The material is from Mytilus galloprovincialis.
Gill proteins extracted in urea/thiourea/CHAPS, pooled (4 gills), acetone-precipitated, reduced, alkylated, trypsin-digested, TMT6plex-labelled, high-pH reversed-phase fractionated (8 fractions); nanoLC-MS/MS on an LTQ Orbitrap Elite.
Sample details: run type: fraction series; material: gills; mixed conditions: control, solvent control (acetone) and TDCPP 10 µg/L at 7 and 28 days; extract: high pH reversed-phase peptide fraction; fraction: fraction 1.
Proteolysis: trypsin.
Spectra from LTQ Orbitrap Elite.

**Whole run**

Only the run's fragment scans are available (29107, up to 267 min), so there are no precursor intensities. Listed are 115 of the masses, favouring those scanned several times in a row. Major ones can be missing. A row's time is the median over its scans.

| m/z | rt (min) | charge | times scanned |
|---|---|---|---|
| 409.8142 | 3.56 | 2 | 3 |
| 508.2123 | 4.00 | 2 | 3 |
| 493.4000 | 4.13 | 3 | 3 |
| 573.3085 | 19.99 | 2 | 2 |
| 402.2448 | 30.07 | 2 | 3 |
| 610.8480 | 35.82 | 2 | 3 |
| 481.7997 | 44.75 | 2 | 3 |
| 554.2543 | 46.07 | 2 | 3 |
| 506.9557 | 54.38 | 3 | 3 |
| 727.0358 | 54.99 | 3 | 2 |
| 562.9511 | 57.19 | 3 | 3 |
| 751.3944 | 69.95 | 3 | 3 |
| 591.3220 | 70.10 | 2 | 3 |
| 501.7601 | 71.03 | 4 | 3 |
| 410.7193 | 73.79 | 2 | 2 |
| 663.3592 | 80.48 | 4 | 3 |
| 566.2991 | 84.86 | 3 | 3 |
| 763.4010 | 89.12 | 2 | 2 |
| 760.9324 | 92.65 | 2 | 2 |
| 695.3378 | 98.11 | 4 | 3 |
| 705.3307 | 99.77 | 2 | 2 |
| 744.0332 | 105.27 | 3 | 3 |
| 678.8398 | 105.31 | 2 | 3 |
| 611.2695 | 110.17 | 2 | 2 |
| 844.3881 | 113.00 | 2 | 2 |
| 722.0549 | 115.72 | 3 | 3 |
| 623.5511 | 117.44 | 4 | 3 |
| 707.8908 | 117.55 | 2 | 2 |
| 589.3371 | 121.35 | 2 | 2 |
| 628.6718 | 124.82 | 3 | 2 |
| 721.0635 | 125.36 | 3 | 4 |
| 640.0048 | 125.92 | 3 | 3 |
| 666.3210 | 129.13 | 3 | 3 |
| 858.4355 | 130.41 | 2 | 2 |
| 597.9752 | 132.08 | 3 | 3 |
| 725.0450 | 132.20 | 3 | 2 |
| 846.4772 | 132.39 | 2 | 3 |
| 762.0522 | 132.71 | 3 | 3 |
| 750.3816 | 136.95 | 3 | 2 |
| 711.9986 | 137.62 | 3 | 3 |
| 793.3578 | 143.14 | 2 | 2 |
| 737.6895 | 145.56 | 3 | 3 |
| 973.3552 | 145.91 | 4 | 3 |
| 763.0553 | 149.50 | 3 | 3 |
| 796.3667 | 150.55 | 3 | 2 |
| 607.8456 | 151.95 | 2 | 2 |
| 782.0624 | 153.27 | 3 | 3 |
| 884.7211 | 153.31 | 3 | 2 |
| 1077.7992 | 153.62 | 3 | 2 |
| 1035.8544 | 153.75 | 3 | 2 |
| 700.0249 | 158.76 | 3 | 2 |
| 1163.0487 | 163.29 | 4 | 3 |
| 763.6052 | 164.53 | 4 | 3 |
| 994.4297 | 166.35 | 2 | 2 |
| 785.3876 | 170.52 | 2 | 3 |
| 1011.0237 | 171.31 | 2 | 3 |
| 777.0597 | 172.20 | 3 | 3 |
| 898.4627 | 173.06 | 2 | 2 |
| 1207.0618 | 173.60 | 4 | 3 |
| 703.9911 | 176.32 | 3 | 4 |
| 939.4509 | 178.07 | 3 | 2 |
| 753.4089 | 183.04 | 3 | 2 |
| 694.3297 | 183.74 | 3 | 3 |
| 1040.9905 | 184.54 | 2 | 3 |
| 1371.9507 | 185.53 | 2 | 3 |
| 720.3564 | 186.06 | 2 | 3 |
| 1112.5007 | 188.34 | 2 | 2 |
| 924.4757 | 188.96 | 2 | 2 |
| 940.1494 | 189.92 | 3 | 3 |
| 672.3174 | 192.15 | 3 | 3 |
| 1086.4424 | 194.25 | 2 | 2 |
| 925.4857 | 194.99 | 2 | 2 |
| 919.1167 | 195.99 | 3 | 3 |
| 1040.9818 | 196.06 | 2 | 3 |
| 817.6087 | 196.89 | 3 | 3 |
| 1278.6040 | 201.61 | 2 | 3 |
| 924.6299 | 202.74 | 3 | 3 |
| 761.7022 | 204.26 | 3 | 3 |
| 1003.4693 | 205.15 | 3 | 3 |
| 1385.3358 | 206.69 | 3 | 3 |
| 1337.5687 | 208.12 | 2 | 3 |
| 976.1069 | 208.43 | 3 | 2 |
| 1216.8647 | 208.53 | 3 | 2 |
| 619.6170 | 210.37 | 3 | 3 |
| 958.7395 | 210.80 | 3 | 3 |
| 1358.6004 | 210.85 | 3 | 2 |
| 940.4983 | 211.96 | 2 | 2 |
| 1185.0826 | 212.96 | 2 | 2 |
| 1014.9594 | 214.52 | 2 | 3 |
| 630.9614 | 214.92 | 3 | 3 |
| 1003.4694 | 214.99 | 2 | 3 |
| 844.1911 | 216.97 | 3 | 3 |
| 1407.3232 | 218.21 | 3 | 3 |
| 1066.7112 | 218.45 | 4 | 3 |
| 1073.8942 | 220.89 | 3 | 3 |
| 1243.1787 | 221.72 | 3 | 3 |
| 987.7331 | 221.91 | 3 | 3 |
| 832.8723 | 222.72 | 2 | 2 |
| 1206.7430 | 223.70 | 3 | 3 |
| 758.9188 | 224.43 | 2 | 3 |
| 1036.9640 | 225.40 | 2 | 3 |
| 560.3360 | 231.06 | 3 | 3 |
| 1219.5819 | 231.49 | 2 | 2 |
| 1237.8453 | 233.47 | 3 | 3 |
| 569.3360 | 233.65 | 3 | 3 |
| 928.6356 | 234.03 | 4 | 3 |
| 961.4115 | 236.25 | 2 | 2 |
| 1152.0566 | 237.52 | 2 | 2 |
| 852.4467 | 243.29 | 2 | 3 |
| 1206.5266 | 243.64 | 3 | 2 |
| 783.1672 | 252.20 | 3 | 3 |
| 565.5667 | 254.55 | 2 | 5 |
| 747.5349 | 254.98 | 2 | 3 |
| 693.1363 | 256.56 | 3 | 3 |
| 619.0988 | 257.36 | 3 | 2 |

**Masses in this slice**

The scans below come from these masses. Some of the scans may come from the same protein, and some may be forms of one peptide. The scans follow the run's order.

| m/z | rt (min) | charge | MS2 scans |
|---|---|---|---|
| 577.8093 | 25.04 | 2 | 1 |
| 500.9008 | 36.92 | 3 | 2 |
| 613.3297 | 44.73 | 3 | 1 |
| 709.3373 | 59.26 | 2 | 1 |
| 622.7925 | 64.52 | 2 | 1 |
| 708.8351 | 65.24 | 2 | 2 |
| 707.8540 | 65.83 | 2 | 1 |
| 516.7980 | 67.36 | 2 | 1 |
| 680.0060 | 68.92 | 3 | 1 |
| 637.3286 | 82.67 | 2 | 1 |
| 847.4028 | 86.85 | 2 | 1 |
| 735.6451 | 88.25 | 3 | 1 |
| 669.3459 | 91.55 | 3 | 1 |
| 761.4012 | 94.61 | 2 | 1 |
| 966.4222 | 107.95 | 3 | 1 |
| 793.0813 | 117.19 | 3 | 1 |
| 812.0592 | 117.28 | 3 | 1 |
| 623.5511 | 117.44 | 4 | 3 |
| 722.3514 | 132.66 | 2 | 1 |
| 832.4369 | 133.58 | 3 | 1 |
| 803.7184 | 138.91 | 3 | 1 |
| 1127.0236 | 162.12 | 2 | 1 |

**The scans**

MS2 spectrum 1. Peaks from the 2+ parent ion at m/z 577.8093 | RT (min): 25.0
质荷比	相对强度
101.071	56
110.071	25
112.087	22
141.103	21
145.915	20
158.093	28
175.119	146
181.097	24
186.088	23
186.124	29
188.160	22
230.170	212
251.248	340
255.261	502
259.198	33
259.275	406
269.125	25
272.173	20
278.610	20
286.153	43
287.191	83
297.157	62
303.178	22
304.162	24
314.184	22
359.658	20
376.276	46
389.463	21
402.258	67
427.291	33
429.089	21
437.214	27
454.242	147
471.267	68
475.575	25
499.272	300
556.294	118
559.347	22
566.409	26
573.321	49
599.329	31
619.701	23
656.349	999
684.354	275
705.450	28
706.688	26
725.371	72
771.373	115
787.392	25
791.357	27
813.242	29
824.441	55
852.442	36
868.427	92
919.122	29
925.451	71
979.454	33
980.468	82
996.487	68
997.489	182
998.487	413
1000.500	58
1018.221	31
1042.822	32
Ranked matches:
#1 (tmt)-GPN(deam)GQPAQR (99%)
From: Copine-3 (MGAL_10B054994, A0A8B6HA48)
Fragment ions: 656.349 is y6; 499.272 is b3; 684.354 is b5; 230.170 is intact tag; 454.242 is y4-NH3; 175.119 is y1; 556.294 is b4; 771.373 is y7; 868.427 is y8; 287.191 is b1; 471.267 is y4; 297.157 is int(QPA); 101.071 is imm Q; 286.153 is y2-NH3; 852.442 is b7; 259.198 is a1; 599.329 is y5; 158.093 is y1-NH3; 186.088 is int(GQ); 303.178 is y2; 112.087 is imm R-NH3

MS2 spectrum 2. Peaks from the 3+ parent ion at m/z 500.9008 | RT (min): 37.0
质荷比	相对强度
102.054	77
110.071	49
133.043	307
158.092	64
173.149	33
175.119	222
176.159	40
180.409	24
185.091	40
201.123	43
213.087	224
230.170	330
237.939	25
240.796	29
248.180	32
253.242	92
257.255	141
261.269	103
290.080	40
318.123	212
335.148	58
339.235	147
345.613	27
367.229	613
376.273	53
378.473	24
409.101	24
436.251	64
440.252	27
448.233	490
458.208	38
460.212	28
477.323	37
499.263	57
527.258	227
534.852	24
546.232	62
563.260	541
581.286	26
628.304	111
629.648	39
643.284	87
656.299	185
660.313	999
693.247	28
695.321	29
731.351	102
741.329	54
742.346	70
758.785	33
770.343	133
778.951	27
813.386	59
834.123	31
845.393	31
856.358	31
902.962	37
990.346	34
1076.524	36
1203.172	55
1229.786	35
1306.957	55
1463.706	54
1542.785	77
Ranked matches:
#1 (tmt)-HC(cam)ENAPDIC(cam)R (99%)
From: Uncharacterized protein (MGAL_10B087800, A0A8B6HRU8)
Fragment ions: 660.313 is y5; 367.229 is b1; 563.260 is y4; 448.233 is y3; 230.170 is intact tag; 133.043 is imm C(cam); 527.258 is b2; 213.087 is int(PD); 175.119 is y1; 318.123 is y2-NH3; 656.299 is b3; 339.235 is a1; 770.343 is b4; 628.304 is a3; 731.351 is y6; 643.284 is y5-NH3; 102.054 is imm E; 742.346 is a4; 158.092 is y1-NH3; 546.232 is y4-NH3; 335.148 is y2; 499.263 is a2; 110.071 is imm H; 185.091 is int(PD-CO); 290.080 is int(C(cam)E); 845.393 is y7

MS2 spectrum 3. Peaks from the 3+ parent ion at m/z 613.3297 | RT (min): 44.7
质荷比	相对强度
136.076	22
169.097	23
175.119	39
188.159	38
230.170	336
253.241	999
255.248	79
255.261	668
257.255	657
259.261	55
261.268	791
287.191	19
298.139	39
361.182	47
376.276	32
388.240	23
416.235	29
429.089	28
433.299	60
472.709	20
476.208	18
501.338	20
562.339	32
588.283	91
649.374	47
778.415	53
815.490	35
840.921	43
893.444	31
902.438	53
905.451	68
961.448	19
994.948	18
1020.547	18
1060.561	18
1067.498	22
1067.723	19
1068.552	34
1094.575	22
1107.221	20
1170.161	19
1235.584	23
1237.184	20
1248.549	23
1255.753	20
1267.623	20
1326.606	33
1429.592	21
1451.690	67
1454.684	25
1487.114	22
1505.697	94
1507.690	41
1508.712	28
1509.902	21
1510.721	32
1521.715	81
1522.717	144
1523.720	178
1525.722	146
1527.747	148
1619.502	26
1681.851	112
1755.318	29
Ranked matches:
#1 (tmt)-GEGDK(tmt)DESEGK(tmt) (90%)
From: Uncharacterized protein (MGAL_10B045839, A0A8B6G653)
Fragment ions: 230.170 is intact tag; 588.283 is b4; 433.299 is y2; 778.415 is y5; 649.374 is y4; 562.339 is y3; 376.276 is y1; 893.444 is y6; 416.235 is b2; 388.240 is a2; 287.191 is b1; 1060.561 is b6

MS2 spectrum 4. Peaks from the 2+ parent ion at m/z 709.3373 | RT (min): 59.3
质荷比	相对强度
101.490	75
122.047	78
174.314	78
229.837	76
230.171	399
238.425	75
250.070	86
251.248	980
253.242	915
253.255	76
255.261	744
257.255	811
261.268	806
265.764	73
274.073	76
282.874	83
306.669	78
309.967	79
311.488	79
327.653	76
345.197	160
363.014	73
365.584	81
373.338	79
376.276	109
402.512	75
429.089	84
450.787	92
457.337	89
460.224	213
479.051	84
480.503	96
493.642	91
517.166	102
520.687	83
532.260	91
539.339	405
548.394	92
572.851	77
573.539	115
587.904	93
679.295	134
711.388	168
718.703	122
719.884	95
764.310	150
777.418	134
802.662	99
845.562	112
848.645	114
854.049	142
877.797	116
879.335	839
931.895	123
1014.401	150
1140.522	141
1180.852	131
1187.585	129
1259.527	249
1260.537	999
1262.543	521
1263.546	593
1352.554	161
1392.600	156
Ranked matches:
#1 (tmt)-DDC(cam)SGDYK(tmt) (85%)
From: Annexin (MGAL_10B016118, A0A8B6CIM9)
Fragment ions: 879.335 is b6; 539.339 is y2; 230.171 is intact tag; 460.224 is b2; 711.388 is y4; 345.197 is b1; 764.310 is b5; 376.276 is y1

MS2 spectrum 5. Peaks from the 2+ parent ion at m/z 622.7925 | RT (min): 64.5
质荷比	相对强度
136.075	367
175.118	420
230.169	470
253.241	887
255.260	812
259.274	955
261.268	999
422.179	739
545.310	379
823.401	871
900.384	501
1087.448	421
Ranked matches:
#1 (tmt)-DSLYDSC(cam)R (98%)
From: Prostaglandin E synthase 2 (MGAL_10B045791, A0A8B6EK38)
Fragment ions: 823.401 is b5; 422.179 is y3; 900.384 is y7; 230.169 is intact tag; 175.118 is y1; 545.310 is b3; 136.075 is imm Y

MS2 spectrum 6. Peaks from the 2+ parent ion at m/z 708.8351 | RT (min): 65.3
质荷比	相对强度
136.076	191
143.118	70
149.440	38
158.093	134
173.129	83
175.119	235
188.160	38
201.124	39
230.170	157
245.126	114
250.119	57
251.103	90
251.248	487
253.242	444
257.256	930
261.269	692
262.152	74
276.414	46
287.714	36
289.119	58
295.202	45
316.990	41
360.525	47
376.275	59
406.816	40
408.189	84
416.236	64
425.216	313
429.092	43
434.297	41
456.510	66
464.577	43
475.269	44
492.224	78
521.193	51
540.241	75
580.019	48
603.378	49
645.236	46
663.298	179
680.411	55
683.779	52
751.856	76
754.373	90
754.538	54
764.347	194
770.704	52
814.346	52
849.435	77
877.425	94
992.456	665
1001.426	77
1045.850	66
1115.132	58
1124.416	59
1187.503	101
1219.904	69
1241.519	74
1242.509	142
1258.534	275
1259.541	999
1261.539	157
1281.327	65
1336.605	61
Ranked matches:
#1 (tmt)-GESC(cam)TLDYSR (99%)
From: Outer membrane protein insertion porin family (MGAL_10B019487, A0A8B6BL78)
Fragment ions: 992.456 is b7; 425.216 is y3; 175.119 is y1; 764.347 is b5; 136.076 is imm Y; 663.298 is b4; 230.170 is intact tag; 158.093 is y1-NH3; 245.126 is y2-NH3; 877.425 is b6; 754.373 is y6; 408.189 is y3-NH3; 492.224 is y8-H2O²⁺; 1001.426 is y8; 849.435 is a6; 540.241 is y4; 262.152 is y2; 416.236 is b2; 475.269 is a3

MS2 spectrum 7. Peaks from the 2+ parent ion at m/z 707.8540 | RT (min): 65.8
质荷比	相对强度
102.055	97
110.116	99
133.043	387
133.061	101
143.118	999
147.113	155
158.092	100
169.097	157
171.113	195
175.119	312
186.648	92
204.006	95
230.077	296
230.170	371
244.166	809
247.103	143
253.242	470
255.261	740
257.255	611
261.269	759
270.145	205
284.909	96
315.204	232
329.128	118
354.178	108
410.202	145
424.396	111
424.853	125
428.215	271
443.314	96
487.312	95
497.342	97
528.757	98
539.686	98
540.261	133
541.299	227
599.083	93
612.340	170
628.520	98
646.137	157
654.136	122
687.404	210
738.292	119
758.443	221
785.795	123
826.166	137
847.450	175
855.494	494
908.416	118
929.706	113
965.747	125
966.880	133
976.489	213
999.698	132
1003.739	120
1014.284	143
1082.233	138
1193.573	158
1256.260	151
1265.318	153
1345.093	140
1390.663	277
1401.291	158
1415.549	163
Ranked matches: unassigned

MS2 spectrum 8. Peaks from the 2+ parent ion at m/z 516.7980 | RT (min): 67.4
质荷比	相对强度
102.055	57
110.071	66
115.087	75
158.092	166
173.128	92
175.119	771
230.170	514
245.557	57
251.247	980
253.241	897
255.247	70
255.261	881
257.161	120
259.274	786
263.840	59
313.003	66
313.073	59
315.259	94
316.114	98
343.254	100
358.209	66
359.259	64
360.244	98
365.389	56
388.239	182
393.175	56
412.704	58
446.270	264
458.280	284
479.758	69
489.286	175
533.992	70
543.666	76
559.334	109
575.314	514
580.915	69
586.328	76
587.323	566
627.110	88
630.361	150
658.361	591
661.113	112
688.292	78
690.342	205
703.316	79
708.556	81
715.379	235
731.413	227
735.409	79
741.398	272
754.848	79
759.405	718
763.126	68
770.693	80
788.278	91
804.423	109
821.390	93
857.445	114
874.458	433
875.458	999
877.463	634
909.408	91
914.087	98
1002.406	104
Ranked matches:
#1 (tmt)-LDEATVR (98%)
From: 2-oxoisovalerate dehydrogenase subunit alpha (MGAL_10B037925, A0A8B6FVV4)
Fragment ions: 175.119 is y1; 759.405 is b5; 658.361 is b4; 587.323 is b3; 230.170 is intact tag; 575.314 is y5; 458.280 is b2; 741.398 is b5-H2O; 446.270 is y4; 731.413 is a5; 690.342 is y6; 158.092 is y1-NH3; 630.361 is a4; 257.161 is y2-NH3; 559.334 is a3; 343.254 is b1; 316.114 is int(DEA); 315.259 is a1; 358.209 is y3-NH3; 102.055 is imm E

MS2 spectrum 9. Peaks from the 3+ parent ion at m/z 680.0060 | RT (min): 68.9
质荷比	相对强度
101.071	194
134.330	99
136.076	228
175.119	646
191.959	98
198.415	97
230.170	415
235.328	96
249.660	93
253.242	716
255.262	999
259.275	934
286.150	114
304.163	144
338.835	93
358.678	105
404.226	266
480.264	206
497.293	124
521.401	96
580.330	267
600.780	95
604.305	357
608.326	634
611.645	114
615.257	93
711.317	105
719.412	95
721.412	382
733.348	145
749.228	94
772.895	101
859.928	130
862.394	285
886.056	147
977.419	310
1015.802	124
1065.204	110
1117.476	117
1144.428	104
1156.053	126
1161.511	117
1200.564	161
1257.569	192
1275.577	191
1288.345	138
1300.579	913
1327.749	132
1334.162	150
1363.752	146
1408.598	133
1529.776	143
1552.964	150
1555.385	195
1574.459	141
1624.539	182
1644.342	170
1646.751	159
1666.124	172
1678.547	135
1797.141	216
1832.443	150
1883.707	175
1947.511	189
Ranked matches:
#1 (tmt)-SYQIPSRDEEAETQR (99%)
From: Protein phosphatase 1 regulatory subunit 12B (MGAL_10B027054, A0A8B6GLS2)
Fragment ions: 1300.579 is y11-NH3; 175.119 is y1; 608.326 is b3; 230.170 is intact tag; 721.412 is b4; 604.305 is y5; 977.419 is y8; 862.394 is y7; 580.330 is a3; 404.226 is y3; 136.076 is imm Y; 480.264 is b2; 101.071 is imm Q; 733.348 is y6; 286.150 is y2-NH3

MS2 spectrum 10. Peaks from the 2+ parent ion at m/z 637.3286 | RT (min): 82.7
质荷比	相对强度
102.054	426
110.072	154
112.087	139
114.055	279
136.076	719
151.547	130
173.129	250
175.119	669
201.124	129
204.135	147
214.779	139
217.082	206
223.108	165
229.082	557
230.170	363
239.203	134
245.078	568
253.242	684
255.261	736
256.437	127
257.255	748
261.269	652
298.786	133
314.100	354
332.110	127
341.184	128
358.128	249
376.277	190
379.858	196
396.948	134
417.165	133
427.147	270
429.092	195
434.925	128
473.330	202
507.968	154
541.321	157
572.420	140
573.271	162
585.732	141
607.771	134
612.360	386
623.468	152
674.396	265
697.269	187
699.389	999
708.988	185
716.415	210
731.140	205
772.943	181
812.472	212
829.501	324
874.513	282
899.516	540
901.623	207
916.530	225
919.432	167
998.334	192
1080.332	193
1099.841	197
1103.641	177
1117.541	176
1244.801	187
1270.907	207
Ranked matches:
#1 (ac)-ADESLSALNRR (85%)
From: Protein phosphatase 1 regulatory subunit 12B (MGAL_10B027054, A0A8B6GLS2)
Fragment ions: 699.389 is y6-NH3; 175.119 is y1; 229.082 is b2; 899.516 is y8-NH3; 102.054 is imm E; 612.360 is y5-NH3; 314.100 is int(DES-H2O); 829.501 is y7; 114.055 is b1; 427.147 is b4-H2O; 358.128 is b3; 916.530 is y8; 812.472 is y7-NH3; 716.415 is y6; 541.321 is y4-NH3; 112.087 is imm R-NH3; 332.110 is int(DES)

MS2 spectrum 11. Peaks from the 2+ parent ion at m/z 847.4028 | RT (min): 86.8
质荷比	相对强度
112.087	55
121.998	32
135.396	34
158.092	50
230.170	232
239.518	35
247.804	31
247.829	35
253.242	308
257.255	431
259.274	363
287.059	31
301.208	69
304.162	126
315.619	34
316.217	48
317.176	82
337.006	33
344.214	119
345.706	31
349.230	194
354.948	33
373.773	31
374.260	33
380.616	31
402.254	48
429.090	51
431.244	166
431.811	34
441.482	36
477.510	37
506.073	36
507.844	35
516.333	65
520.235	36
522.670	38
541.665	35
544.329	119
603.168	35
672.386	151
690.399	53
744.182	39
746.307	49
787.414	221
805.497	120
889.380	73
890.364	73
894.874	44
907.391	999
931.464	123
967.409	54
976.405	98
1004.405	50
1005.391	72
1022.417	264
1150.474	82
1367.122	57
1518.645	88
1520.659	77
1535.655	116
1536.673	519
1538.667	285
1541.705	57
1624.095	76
Ranked matches:
#1 (tmt)-NSLQN(deam)GSWGSEER (99%)
From: Galectin (A0A0C5Q4G0)
Fragment ions: 907.391 is y8; 1022.417 is y9; 230.170 is intact tag; 787.414 is b5; 431.244 is b2; 672.386 is b4; 304.162 is y2; 931.464 is b7; 344.214 is b1; 544.329 is b3; 1150.474 is y10; 890.364 is y8-NH3; 889.380 is y8-H2O; 1005.391 is y9-NH3; 516.333 is a3; 112.087 is imm R-NH3; 1004.405 is y9-H2O; 158.092 is y1-NH3; 746.307 is y6-NH3; 316.217 is a1; 520.235 is y4

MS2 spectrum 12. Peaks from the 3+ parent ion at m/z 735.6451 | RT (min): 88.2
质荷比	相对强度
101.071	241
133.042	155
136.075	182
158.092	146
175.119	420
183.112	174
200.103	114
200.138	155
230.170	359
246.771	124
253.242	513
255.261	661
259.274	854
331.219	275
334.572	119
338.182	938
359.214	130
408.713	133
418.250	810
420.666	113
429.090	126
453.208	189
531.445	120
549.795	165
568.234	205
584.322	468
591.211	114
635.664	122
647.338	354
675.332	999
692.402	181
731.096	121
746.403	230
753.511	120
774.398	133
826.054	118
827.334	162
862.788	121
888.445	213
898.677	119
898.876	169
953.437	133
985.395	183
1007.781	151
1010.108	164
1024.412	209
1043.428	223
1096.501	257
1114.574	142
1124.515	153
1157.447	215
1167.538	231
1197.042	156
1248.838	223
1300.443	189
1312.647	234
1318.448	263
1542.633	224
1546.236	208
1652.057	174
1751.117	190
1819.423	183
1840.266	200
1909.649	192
Ranked matches:
#1 (tmt)-TSPC(cam)VNC(cam)N(deam)GGTC(cam)VDDYR (90%)
From: Uncharacterized protein (MGAL_10B087800, A0A8B6HRU8)
Fragment ions: 675.332 is b4; 338.182 is y2; 418.250 is b2; 175.119 is y1; 230.170 is intact tag; 647.338 is a4; 331.219 is b1; 746.403 is a5; 1157.447 is y10; 888.445 is b6; 1024.412 is y9-H2O; 568.234 is y4; 453.208 is y3; 1300.443 is y11-NH3; 985.395 is y8; 136.075 is imm Y; 827.334 is y6; 133.042 is imm C(cam); 158.092 is y1-NH3; 774.398 is b5

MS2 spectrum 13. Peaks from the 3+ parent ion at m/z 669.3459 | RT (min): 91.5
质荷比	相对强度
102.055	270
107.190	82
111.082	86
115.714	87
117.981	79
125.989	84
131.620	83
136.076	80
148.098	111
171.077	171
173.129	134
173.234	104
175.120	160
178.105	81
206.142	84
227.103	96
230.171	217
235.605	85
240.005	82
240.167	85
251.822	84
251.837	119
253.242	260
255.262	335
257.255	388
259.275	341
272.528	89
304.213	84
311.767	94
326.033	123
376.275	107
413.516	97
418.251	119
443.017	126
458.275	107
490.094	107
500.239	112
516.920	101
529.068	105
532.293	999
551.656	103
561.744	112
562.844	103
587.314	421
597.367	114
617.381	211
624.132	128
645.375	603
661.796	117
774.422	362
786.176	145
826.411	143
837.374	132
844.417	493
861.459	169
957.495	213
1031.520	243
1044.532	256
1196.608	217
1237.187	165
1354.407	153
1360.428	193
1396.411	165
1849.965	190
Ranked matches:
#1 (tmt)-TSNIESTSIEQPESVR (99%)
From: Protein phosphatase 1 regulatory subunit 12B (MGAL_10B027054, A0A8B6GLS2)
Fragment ions: 532.293 is b3; 645.375 is b4; 844.417 is y7; 587.314 is y5; 774.422 is b5; 102.055 is imm E; 1044.532 is y9; 1031.520 is b8-H2O; 230.171 is intact tag; 957.495 is y8; 617.381 is a4; 861.459 is b6; 175.120 is y1; 826.411 is y7-H2O; 418.251 is b2

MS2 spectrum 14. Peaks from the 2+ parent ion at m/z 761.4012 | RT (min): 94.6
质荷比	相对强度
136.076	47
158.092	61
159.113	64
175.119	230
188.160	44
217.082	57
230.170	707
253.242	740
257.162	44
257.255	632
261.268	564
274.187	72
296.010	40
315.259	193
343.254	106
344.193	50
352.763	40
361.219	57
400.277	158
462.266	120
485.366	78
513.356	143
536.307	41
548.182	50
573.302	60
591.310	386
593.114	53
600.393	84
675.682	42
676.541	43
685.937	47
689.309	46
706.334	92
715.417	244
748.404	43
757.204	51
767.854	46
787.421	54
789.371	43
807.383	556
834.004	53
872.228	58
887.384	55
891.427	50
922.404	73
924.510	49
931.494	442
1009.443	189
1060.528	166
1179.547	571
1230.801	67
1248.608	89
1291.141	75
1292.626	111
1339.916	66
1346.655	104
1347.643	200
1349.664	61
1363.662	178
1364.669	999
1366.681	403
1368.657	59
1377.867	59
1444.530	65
Ranked matches:
#1 (tmt)-IGISDTDETSVR (99%)
From: Uncharacterized protein (MGAL_10B087800, A0A8B6HRU8)
Fragment ions: 230.170 is intact tag; 1179.547 is y11; 807.383 is y7; 931.494 is b7; 591.310 is y5; 715.417 is b5; 175.119 is y1; 315.259 is a1; 1009.443 is y9; 1060.528 is b8; 400.277 is b2; 513.356 is b3; 462.266 is y4; 343.254 is b1; 706.334 is y6; 1248.608 is b10; 600.393 is b4; 485.366 is a3; 922.404 is y8; 274.187 is y2; 158.092 is y1-NH3; 573.302 is y5-H2O; 361.219 is y3; 217.082 is int(DT); 344.193 is y3-NH3; 689.309 is y6-NH3; 257.162 is y2-NH3; 789.371 is y7-H2O

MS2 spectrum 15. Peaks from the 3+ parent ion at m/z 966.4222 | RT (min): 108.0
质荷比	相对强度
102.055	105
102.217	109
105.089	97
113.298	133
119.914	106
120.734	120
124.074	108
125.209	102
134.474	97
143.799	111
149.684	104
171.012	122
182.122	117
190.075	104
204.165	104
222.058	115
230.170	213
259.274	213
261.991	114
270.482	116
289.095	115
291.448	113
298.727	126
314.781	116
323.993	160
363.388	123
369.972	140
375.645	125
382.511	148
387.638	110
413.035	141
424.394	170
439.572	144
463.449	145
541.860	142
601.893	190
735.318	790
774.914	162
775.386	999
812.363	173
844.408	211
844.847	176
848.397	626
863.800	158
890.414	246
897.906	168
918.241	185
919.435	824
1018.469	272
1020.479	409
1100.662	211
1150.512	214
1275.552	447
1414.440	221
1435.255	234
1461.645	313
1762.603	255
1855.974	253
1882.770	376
Ranked matches:
#1 (tmt)-C(cam)ETDIATEC(cam)QANPC(cam)QN(deam)GGVC(cam)LNR (90%)
From: Uncharacterized protein (MGAL_10B087800, A0A8B6HRU8)
Fragment ions: 775.386 is y7; 919.435 is b6; 735.318 is b4; 848.397 is b5; 1275.552 is y11; 1020.479 is b7; 1018.469 is y9; 890.414 is y8; 230.170 is intact tag; 102.055 is imm E

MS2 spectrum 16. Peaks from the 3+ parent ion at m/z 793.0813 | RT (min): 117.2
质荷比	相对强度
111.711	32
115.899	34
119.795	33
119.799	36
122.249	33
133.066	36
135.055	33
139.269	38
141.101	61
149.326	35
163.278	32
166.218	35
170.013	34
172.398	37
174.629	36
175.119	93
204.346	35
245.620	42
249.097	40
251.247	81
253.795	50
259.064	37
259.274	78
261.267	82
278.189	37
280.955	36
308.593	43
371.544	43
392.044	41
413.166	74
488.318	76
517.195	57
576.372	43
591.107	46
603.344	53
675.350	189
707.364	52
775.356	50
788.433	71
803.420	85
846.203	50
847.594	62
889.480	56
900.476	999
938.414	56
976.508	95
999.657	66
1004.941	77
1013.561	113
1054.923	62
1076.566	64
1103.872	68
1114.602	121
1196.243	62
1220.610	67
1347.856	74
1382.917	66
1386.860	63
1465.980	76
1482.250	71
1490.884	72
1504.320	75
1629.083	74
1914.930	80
Ranked matches:
#1 SDK(tmt)DLTSGTETLPAEDVITR (99%)
From: Uncharacterized protein (MGAL_10B087800, A0A8B6HRU8)
Fragment ions: 900.476 is y8; 675.350 is b4; 1114.602 is y10; 1013.561 is y9; 976.508 is b7; 175.119 is y1; 803.420 is y7; 488.318 is y4; 413.166 is int(PAED); 788.433 is b5; 889.480 is b6; 603.344 is y5

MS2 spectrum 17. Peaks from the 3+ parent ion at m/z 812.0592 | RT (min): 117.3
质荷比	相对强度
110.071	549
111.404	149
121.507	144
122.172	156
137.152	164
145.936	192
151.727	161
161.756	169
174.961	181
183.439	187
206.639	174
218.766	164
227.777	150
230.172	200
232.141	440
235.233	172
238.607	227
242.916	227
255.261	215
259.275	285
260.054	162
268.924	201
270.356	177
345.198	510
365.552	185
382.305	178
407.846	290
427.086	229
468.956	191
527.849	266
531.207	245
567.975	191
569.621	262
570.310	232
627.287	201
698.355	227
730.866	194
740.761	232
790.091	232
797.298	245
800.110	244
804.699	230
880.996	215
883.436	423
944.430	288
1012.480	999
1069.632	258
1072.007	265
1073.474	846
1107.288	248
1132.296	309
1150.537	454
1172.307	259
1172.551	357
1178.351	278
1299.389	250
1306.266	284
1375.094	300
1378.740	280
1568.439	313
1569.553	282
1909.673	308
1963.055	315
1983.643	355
Ranked matches:
#1 (tmt)-DPQC(cam)VDEVLHEGQHTIDGR (99%)
From: RNA-binding protein Musashi (MGAL_10B036119, A0A8B6D2Y9)
Fragment ions: 1012.480 is y9; 1073.474 is b7; 110.071 is imm H; 345.198 is b1; 232.141 is y2; 883.436 is y8; 1172.551 is b8; 944.430 is b6; 570.310 is b3; 698.355 is y6; 230.172 is intact tag

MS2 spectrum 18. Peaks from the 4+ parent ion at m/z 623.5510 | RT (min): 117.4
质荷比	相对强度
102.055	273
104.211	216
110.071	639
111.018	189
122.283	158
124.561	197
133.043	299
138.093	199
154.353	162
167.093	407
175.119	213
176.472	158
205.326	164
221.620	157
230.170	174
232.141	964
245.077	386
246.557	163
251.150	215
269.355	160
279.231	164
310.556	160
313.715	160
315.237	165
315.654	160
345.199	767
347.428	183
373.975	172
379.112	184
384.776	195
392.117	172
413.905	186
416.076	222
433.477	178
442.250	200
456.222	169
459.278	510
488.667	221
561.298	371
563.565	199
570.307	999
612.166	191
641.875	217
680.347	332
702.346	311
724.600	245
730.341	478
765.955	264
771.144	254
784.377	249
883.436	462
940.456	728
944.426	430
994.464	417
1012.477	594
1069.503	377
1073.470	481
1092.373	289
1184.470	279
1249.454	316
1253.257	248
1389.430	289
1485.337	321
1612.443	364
Ranked matches:
#1 (tmt)-DPQC(cam)VDEVLH(cam)EGQHTIDGR (35%)
#2 (tmt)-DPQC(cam)VDEVLHEGQH(cam)TIDGR (30%)
Positional isomers that this scan does not fully resolve.
From: RNA-binding protein Musashi (MGAL_10B036119, A0A8B6D2Y9), if the peptide is right
Fragment ions under the best match: 570.307 is b3; 232.141 is y2; 345.199 is b1; 110.071 is imm H; 1012.477 is y9; 1073.470 is b7; 730.341 is b4; 883.436 is y8; 944.426 is b6; 994.464 is y9-H2O; 561.298 is y5; 680.347 is y6-H2O; 702.346 is a4; 133.043 is imm C(cam); 102.055 is imm E; 175.119 is y1; 442.250 is b2; 230.170 is intact tag

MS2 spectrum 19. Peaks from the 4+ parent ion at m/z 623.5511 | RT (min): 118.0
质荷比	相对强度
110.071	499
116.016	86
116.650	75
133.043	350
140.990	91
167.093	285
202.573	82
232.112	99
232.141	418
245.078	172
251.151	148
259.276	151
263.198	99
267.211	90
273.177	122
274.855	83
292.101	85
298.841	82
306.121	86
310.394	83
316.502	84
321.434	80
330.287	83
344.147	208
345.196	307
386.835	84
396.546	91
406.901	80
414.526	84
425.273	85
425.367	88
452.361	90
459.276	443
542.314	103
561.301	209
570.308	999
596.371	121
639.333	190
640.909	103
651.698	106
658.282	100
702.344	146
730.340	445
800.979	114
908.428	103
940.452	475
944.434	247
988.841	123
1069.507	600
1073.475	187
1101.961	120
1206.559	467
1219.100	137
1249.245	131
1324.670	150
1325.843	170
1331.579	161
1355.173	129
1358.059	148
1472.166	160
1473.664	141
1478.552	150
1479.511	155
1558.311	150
Compared with scan 17, this peptide measures about 57.02 Da heavier. Shared peaks include scan 17's b1, b3, b6, b7 and y2. Shifted by that mass: scan 17's y8 to 940.452, y9 to 1069.507.
Ranked matches:
#1 (tmt)-DPQC(cam)VDEVLHEGQH(cam)TIDGR (70%)
From: RNA-binding protein Musashi (MGAL_10B036119, A0A8B6D2Y9), if the peptide is right
Fragment ions: 570.308 is b3; 1069.507 is y9; 110.071 is imm H; 940.452 is y8; 1206.559 is y10; 730.340 is b4; 232.141 is y2; 133.043 is imm C(cam); 345.196 is b1; 944.434 is b6; 561.301 is y5; 344.147 is int(VDE); 1073.475 is b7; 245.078 is int(DE); 251.151 is int(LH); 702.344 is a4; 542.314 is a3

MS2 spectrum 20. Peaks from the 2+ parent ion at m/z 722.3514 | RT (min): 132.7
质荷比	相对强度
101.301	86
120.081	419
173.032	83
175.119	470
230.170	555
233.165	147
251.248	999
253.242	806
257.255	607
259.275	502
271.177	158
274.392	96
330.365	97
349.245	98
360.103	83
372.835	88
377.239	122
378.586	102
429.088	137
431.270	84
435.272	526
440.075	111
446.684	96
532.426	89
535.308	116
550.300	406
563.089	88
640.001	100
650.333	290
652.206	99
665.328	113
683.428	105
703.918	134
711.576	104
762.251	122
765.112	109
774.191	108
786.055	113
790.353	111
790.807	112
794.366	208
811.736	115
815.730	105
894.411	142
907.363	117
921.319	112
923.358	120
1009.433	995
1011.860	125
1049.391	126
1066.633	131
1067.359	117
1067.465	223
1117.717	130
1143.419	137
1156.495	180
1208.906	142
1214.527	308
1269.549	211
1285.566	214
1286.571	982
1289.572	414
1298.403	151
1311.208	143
Ranked matches:
#1 (tmt)-FGTDEDDFIR (99%)
From: Annexin (MGAL_10B016118, A0A8B6CIM9)
Fragment ions: 1009.433 is b7; 230.170 is intact tag; 435.272 is y3; 175.119 is y1; 120.081 is imm F; 550.300 is y4; 650.333 is b4; 1067.465 is y9; 794.366 is y6; 1156.495 is b8; 271.177 is y2-NH3; 894.411 is b6; 377.239 is b1; 535.308 is b3; 665.328 is y5; 349.245 is a1; 446.684 is y7-NH3²⁺; 360.103 is int(DED)

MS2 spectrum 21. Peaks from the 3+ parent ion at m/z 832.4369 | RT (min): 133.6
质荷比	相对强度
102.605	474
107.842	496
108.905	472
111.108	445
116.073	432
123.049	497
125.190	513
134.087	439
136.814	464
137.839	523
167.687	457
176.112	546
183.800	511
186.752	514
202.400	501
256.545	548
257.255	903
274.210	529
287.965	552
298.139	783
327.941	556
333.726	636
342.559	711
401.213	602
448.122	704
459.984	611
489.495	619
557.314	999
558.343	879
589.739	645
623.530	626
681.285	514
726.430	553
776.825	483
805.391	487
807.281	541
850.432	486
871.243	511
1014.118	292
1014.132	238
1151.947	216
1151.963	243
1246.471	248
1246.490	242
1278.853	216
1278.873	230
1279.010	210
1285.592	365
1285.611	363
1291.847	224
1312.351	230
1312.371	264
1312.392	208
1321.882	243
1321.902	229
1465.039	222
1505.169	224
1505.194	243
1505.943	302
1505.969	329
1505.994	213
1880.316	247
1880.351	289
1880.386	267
Ranked matches:
#1 (tmt)-NLTPAEGEEDVVLVAGDPERR (60%)
From: Malate dehydrogenase (MGAL_10B027065, A0A8B6F809), if the peptide is right
Fragment ions: 557.314 is y4; 558.343 is b3; 726.430 is b5; 1285.611 is b10

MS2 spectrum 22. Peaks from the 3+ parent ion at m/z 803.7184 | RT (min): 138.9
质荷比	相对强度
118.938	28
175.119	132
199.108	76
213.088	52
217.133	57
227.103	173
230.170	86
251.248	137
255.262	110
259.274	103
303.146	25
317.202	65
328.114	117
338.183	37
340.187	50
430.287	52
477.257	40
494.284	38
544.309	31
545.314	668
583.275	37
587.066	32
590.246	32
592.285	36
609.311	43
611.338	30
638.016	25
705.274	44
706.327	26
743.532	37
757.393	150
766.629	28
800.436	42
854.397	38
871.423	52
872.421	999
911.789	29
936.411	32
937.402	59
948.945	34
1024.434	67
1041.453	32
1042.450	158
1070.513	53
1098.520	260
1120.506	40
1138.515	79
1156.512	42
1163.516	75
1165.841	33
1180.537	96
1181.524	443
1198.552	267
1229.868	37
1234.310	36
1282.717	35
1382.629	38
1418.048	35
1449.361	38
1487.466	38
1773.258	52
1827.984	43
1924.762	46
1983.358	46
Ranked matches:
#1 (tmt)-SLDPDDPEIPFTEDDYRR (99%)
From: Adenylate kinase (MGAL_10B025828, A0A8B6CT20)
Fragment ions: 872.421 is b6; 545.314 is b3; 1181.524 is y9-NH3; 1198.552 is y9; 1098.520 is b8; 227.103 is int(PE); 757.393 is b5; 175.119 is y1; 328.114 is int(DPD); 1180.537 is y9-H2O; 230.170 is intact tag; 199.108 is int(PE-CO); 317.202 is b1; 937.402 is y7-NH3; 430.287 is b2; 213.088 is int(DP); 340.187 is int(PEI); 705.274 is int(PFTEDD); 609.311 is y4; 477.257 is y3-NH3; 494.284 is y3; 592.285 is y4-NH3; 936.411 is y7-H2O; 590.246 is int(PFTED); 706.327 is y5-H2O

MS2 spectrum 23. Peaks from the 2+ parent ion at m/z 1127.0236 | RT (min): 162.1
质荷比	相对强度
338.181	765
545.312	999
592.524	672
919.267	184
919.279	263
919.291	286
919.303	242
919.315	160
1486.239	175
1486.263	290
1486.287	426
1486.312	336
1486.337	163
Ranked matches:
#1 (tmt)-SLDPDDPEIPFTEDDYR (60%)
From: Adenylate kinase (MGAL_10B025828, A0A8B6CT20), if the peptide is right
Fragment ions: 545.312 is b3; 338.181 is y2

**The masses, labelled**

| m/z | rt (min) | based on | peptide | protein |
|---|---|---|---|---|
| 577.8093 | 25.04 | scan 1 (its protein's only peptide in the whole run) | (tmt)-GPN(deam)GQPAQR | Copine-3 (A0A8B6HA48) (rests on one peptide) |
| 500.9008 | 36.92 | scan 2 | (tmt)-HC(cam)ENAPDIC(cam)R | Uncharacterized protein (A0A8B6HRU8) |
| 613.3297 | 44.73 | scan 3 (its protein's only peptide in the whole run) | (tmt)-GEGDK(tmt)DESEGK(tmt) | Uncharacterized protein (A0A8B6G653) (rests on one peptide) |
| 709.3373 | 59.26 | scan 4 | (tmt)-DDC(cam)SGDYK(tmt) | Annexin (A0A8B6CIM9) |
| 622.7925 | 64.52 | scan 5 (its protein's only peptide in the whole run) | (tmt)-DSLYDSC(cam)R | Prostaglandin E synthase 2 (A0A8B6EK38) (rests on one peptide) |
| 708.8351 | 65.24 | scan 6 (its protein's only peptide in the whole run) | (tmt)-GESC(cam)TLDYSR | Outer membrane protein insertion porin family (A0A8B6BL78) (rests on one peptide) |
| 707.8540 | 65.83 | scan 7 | unlabelled | - |
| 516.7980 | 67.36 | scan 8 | (tmt)-LDEATVR | 2-oxoisovalerate dehydrogenase subunit alpha (A0A8B6FVV4) |
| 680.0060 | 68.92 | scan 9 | (tmt)-SYQIPSRDEEAETQR | Protein phosphatase 1 regulatory subunit 12B (A0A8B6GLS2) |
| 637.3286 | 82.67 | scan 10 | (ac)-ADESLSALNRR | Protein phosphatase 1 regulatory subunit 12B (A0A8B6GLS2) |
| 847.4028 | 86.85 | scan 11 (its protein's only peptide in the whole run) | (tmt)-NSLQN(deam)GSWGSEER | Galectin (A0A0C5Q4G0) (rests on one peptide) |
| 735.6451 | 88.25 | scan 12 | (tmt)-TSPC(cam)VNC(cam)N(deam)GGTC(cam)VDDYR | Uncharacterized protein (A0A8B6HRU8) |
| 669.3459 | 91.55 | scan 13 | (tmt)-TSNIESTSIEQPESVR | Protein phosphatase 1 regulatory subunit 12B (A0A8B6GLS2) |
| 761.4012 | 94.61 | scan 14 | (tmt)-IGISDTDETSVR | Uncharacterized protein (A0A8B6HRU8) |
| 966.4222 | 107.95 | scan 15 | (tmt)-C(cam)ETDIATEC(cam)QANPC(cam)QN(deam)GGVC(cam)LNR | Uncharacterized protein (A0A8B6HRU8) |
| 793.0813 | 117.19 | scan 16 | SDK(tmt)DLTSGTETLPAEDVITR | Uncharacterized protein (A0A8B6HRU8) |
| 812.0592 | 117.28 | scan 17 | (tmt)-DPQC(cam)VDEVLHEGQHTIDGR | RNA-binding protein Musashi (A0A8B6D2Y9) |
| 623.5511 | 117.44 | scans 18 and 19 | (tmt)-DPQC(cam)VDEVLHEGQH(cam)TIDGR (uncertain) | RNA-binding protein Musashi (A0A8B6D2Y9), if the peptide is right |
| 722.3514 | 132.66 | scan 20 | (tmt)-FGTDEDDFIR | Annexin (A0A8B6CIM9) |
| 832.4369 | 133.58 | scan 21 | (tmt)-NLTPAEGEEDVVLVAGDPERR (uncertain) | Malate dehydrogenase (A0A8B6F809), if the peptide is right |
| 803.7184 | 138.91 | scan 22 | (tmt)-SLDPDDPEIPFTEDDYRR | Adenylate kinase (A0A8B6CT20) |
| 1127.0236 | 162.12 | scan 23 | (tmt)-SLDPDDPEIPFTEDDYR (uncertain) | Adenylate kinase (A0A8B6CT20), if the peptide is right |

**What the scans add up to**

- Scans 2, 12, 14, 15 and 16: 5 peptides of Uncharacterized protein (MGAL_10B087800, A0A8B6HRU8). These scans cover residues 97-108, 1800-1822, 1919-1935, 2324-2333 and 2904-2923 of its 2948 residues.
- Scans 4 and 20: 2 peptides of Annexin (MGAL_10B016118, A0A8B6CIM9). These scans cover residues 411-420 and 526-533 of its 543 residues.
- Scans 9, 10 and 13: 3 peptides of Protein phosphatase 1 regulatory subunit 12B (MGAL_10B027054, A0A8B6GLS2). These scans cover residues 2-12, 691-705 and 759-774 of its 1048 residues.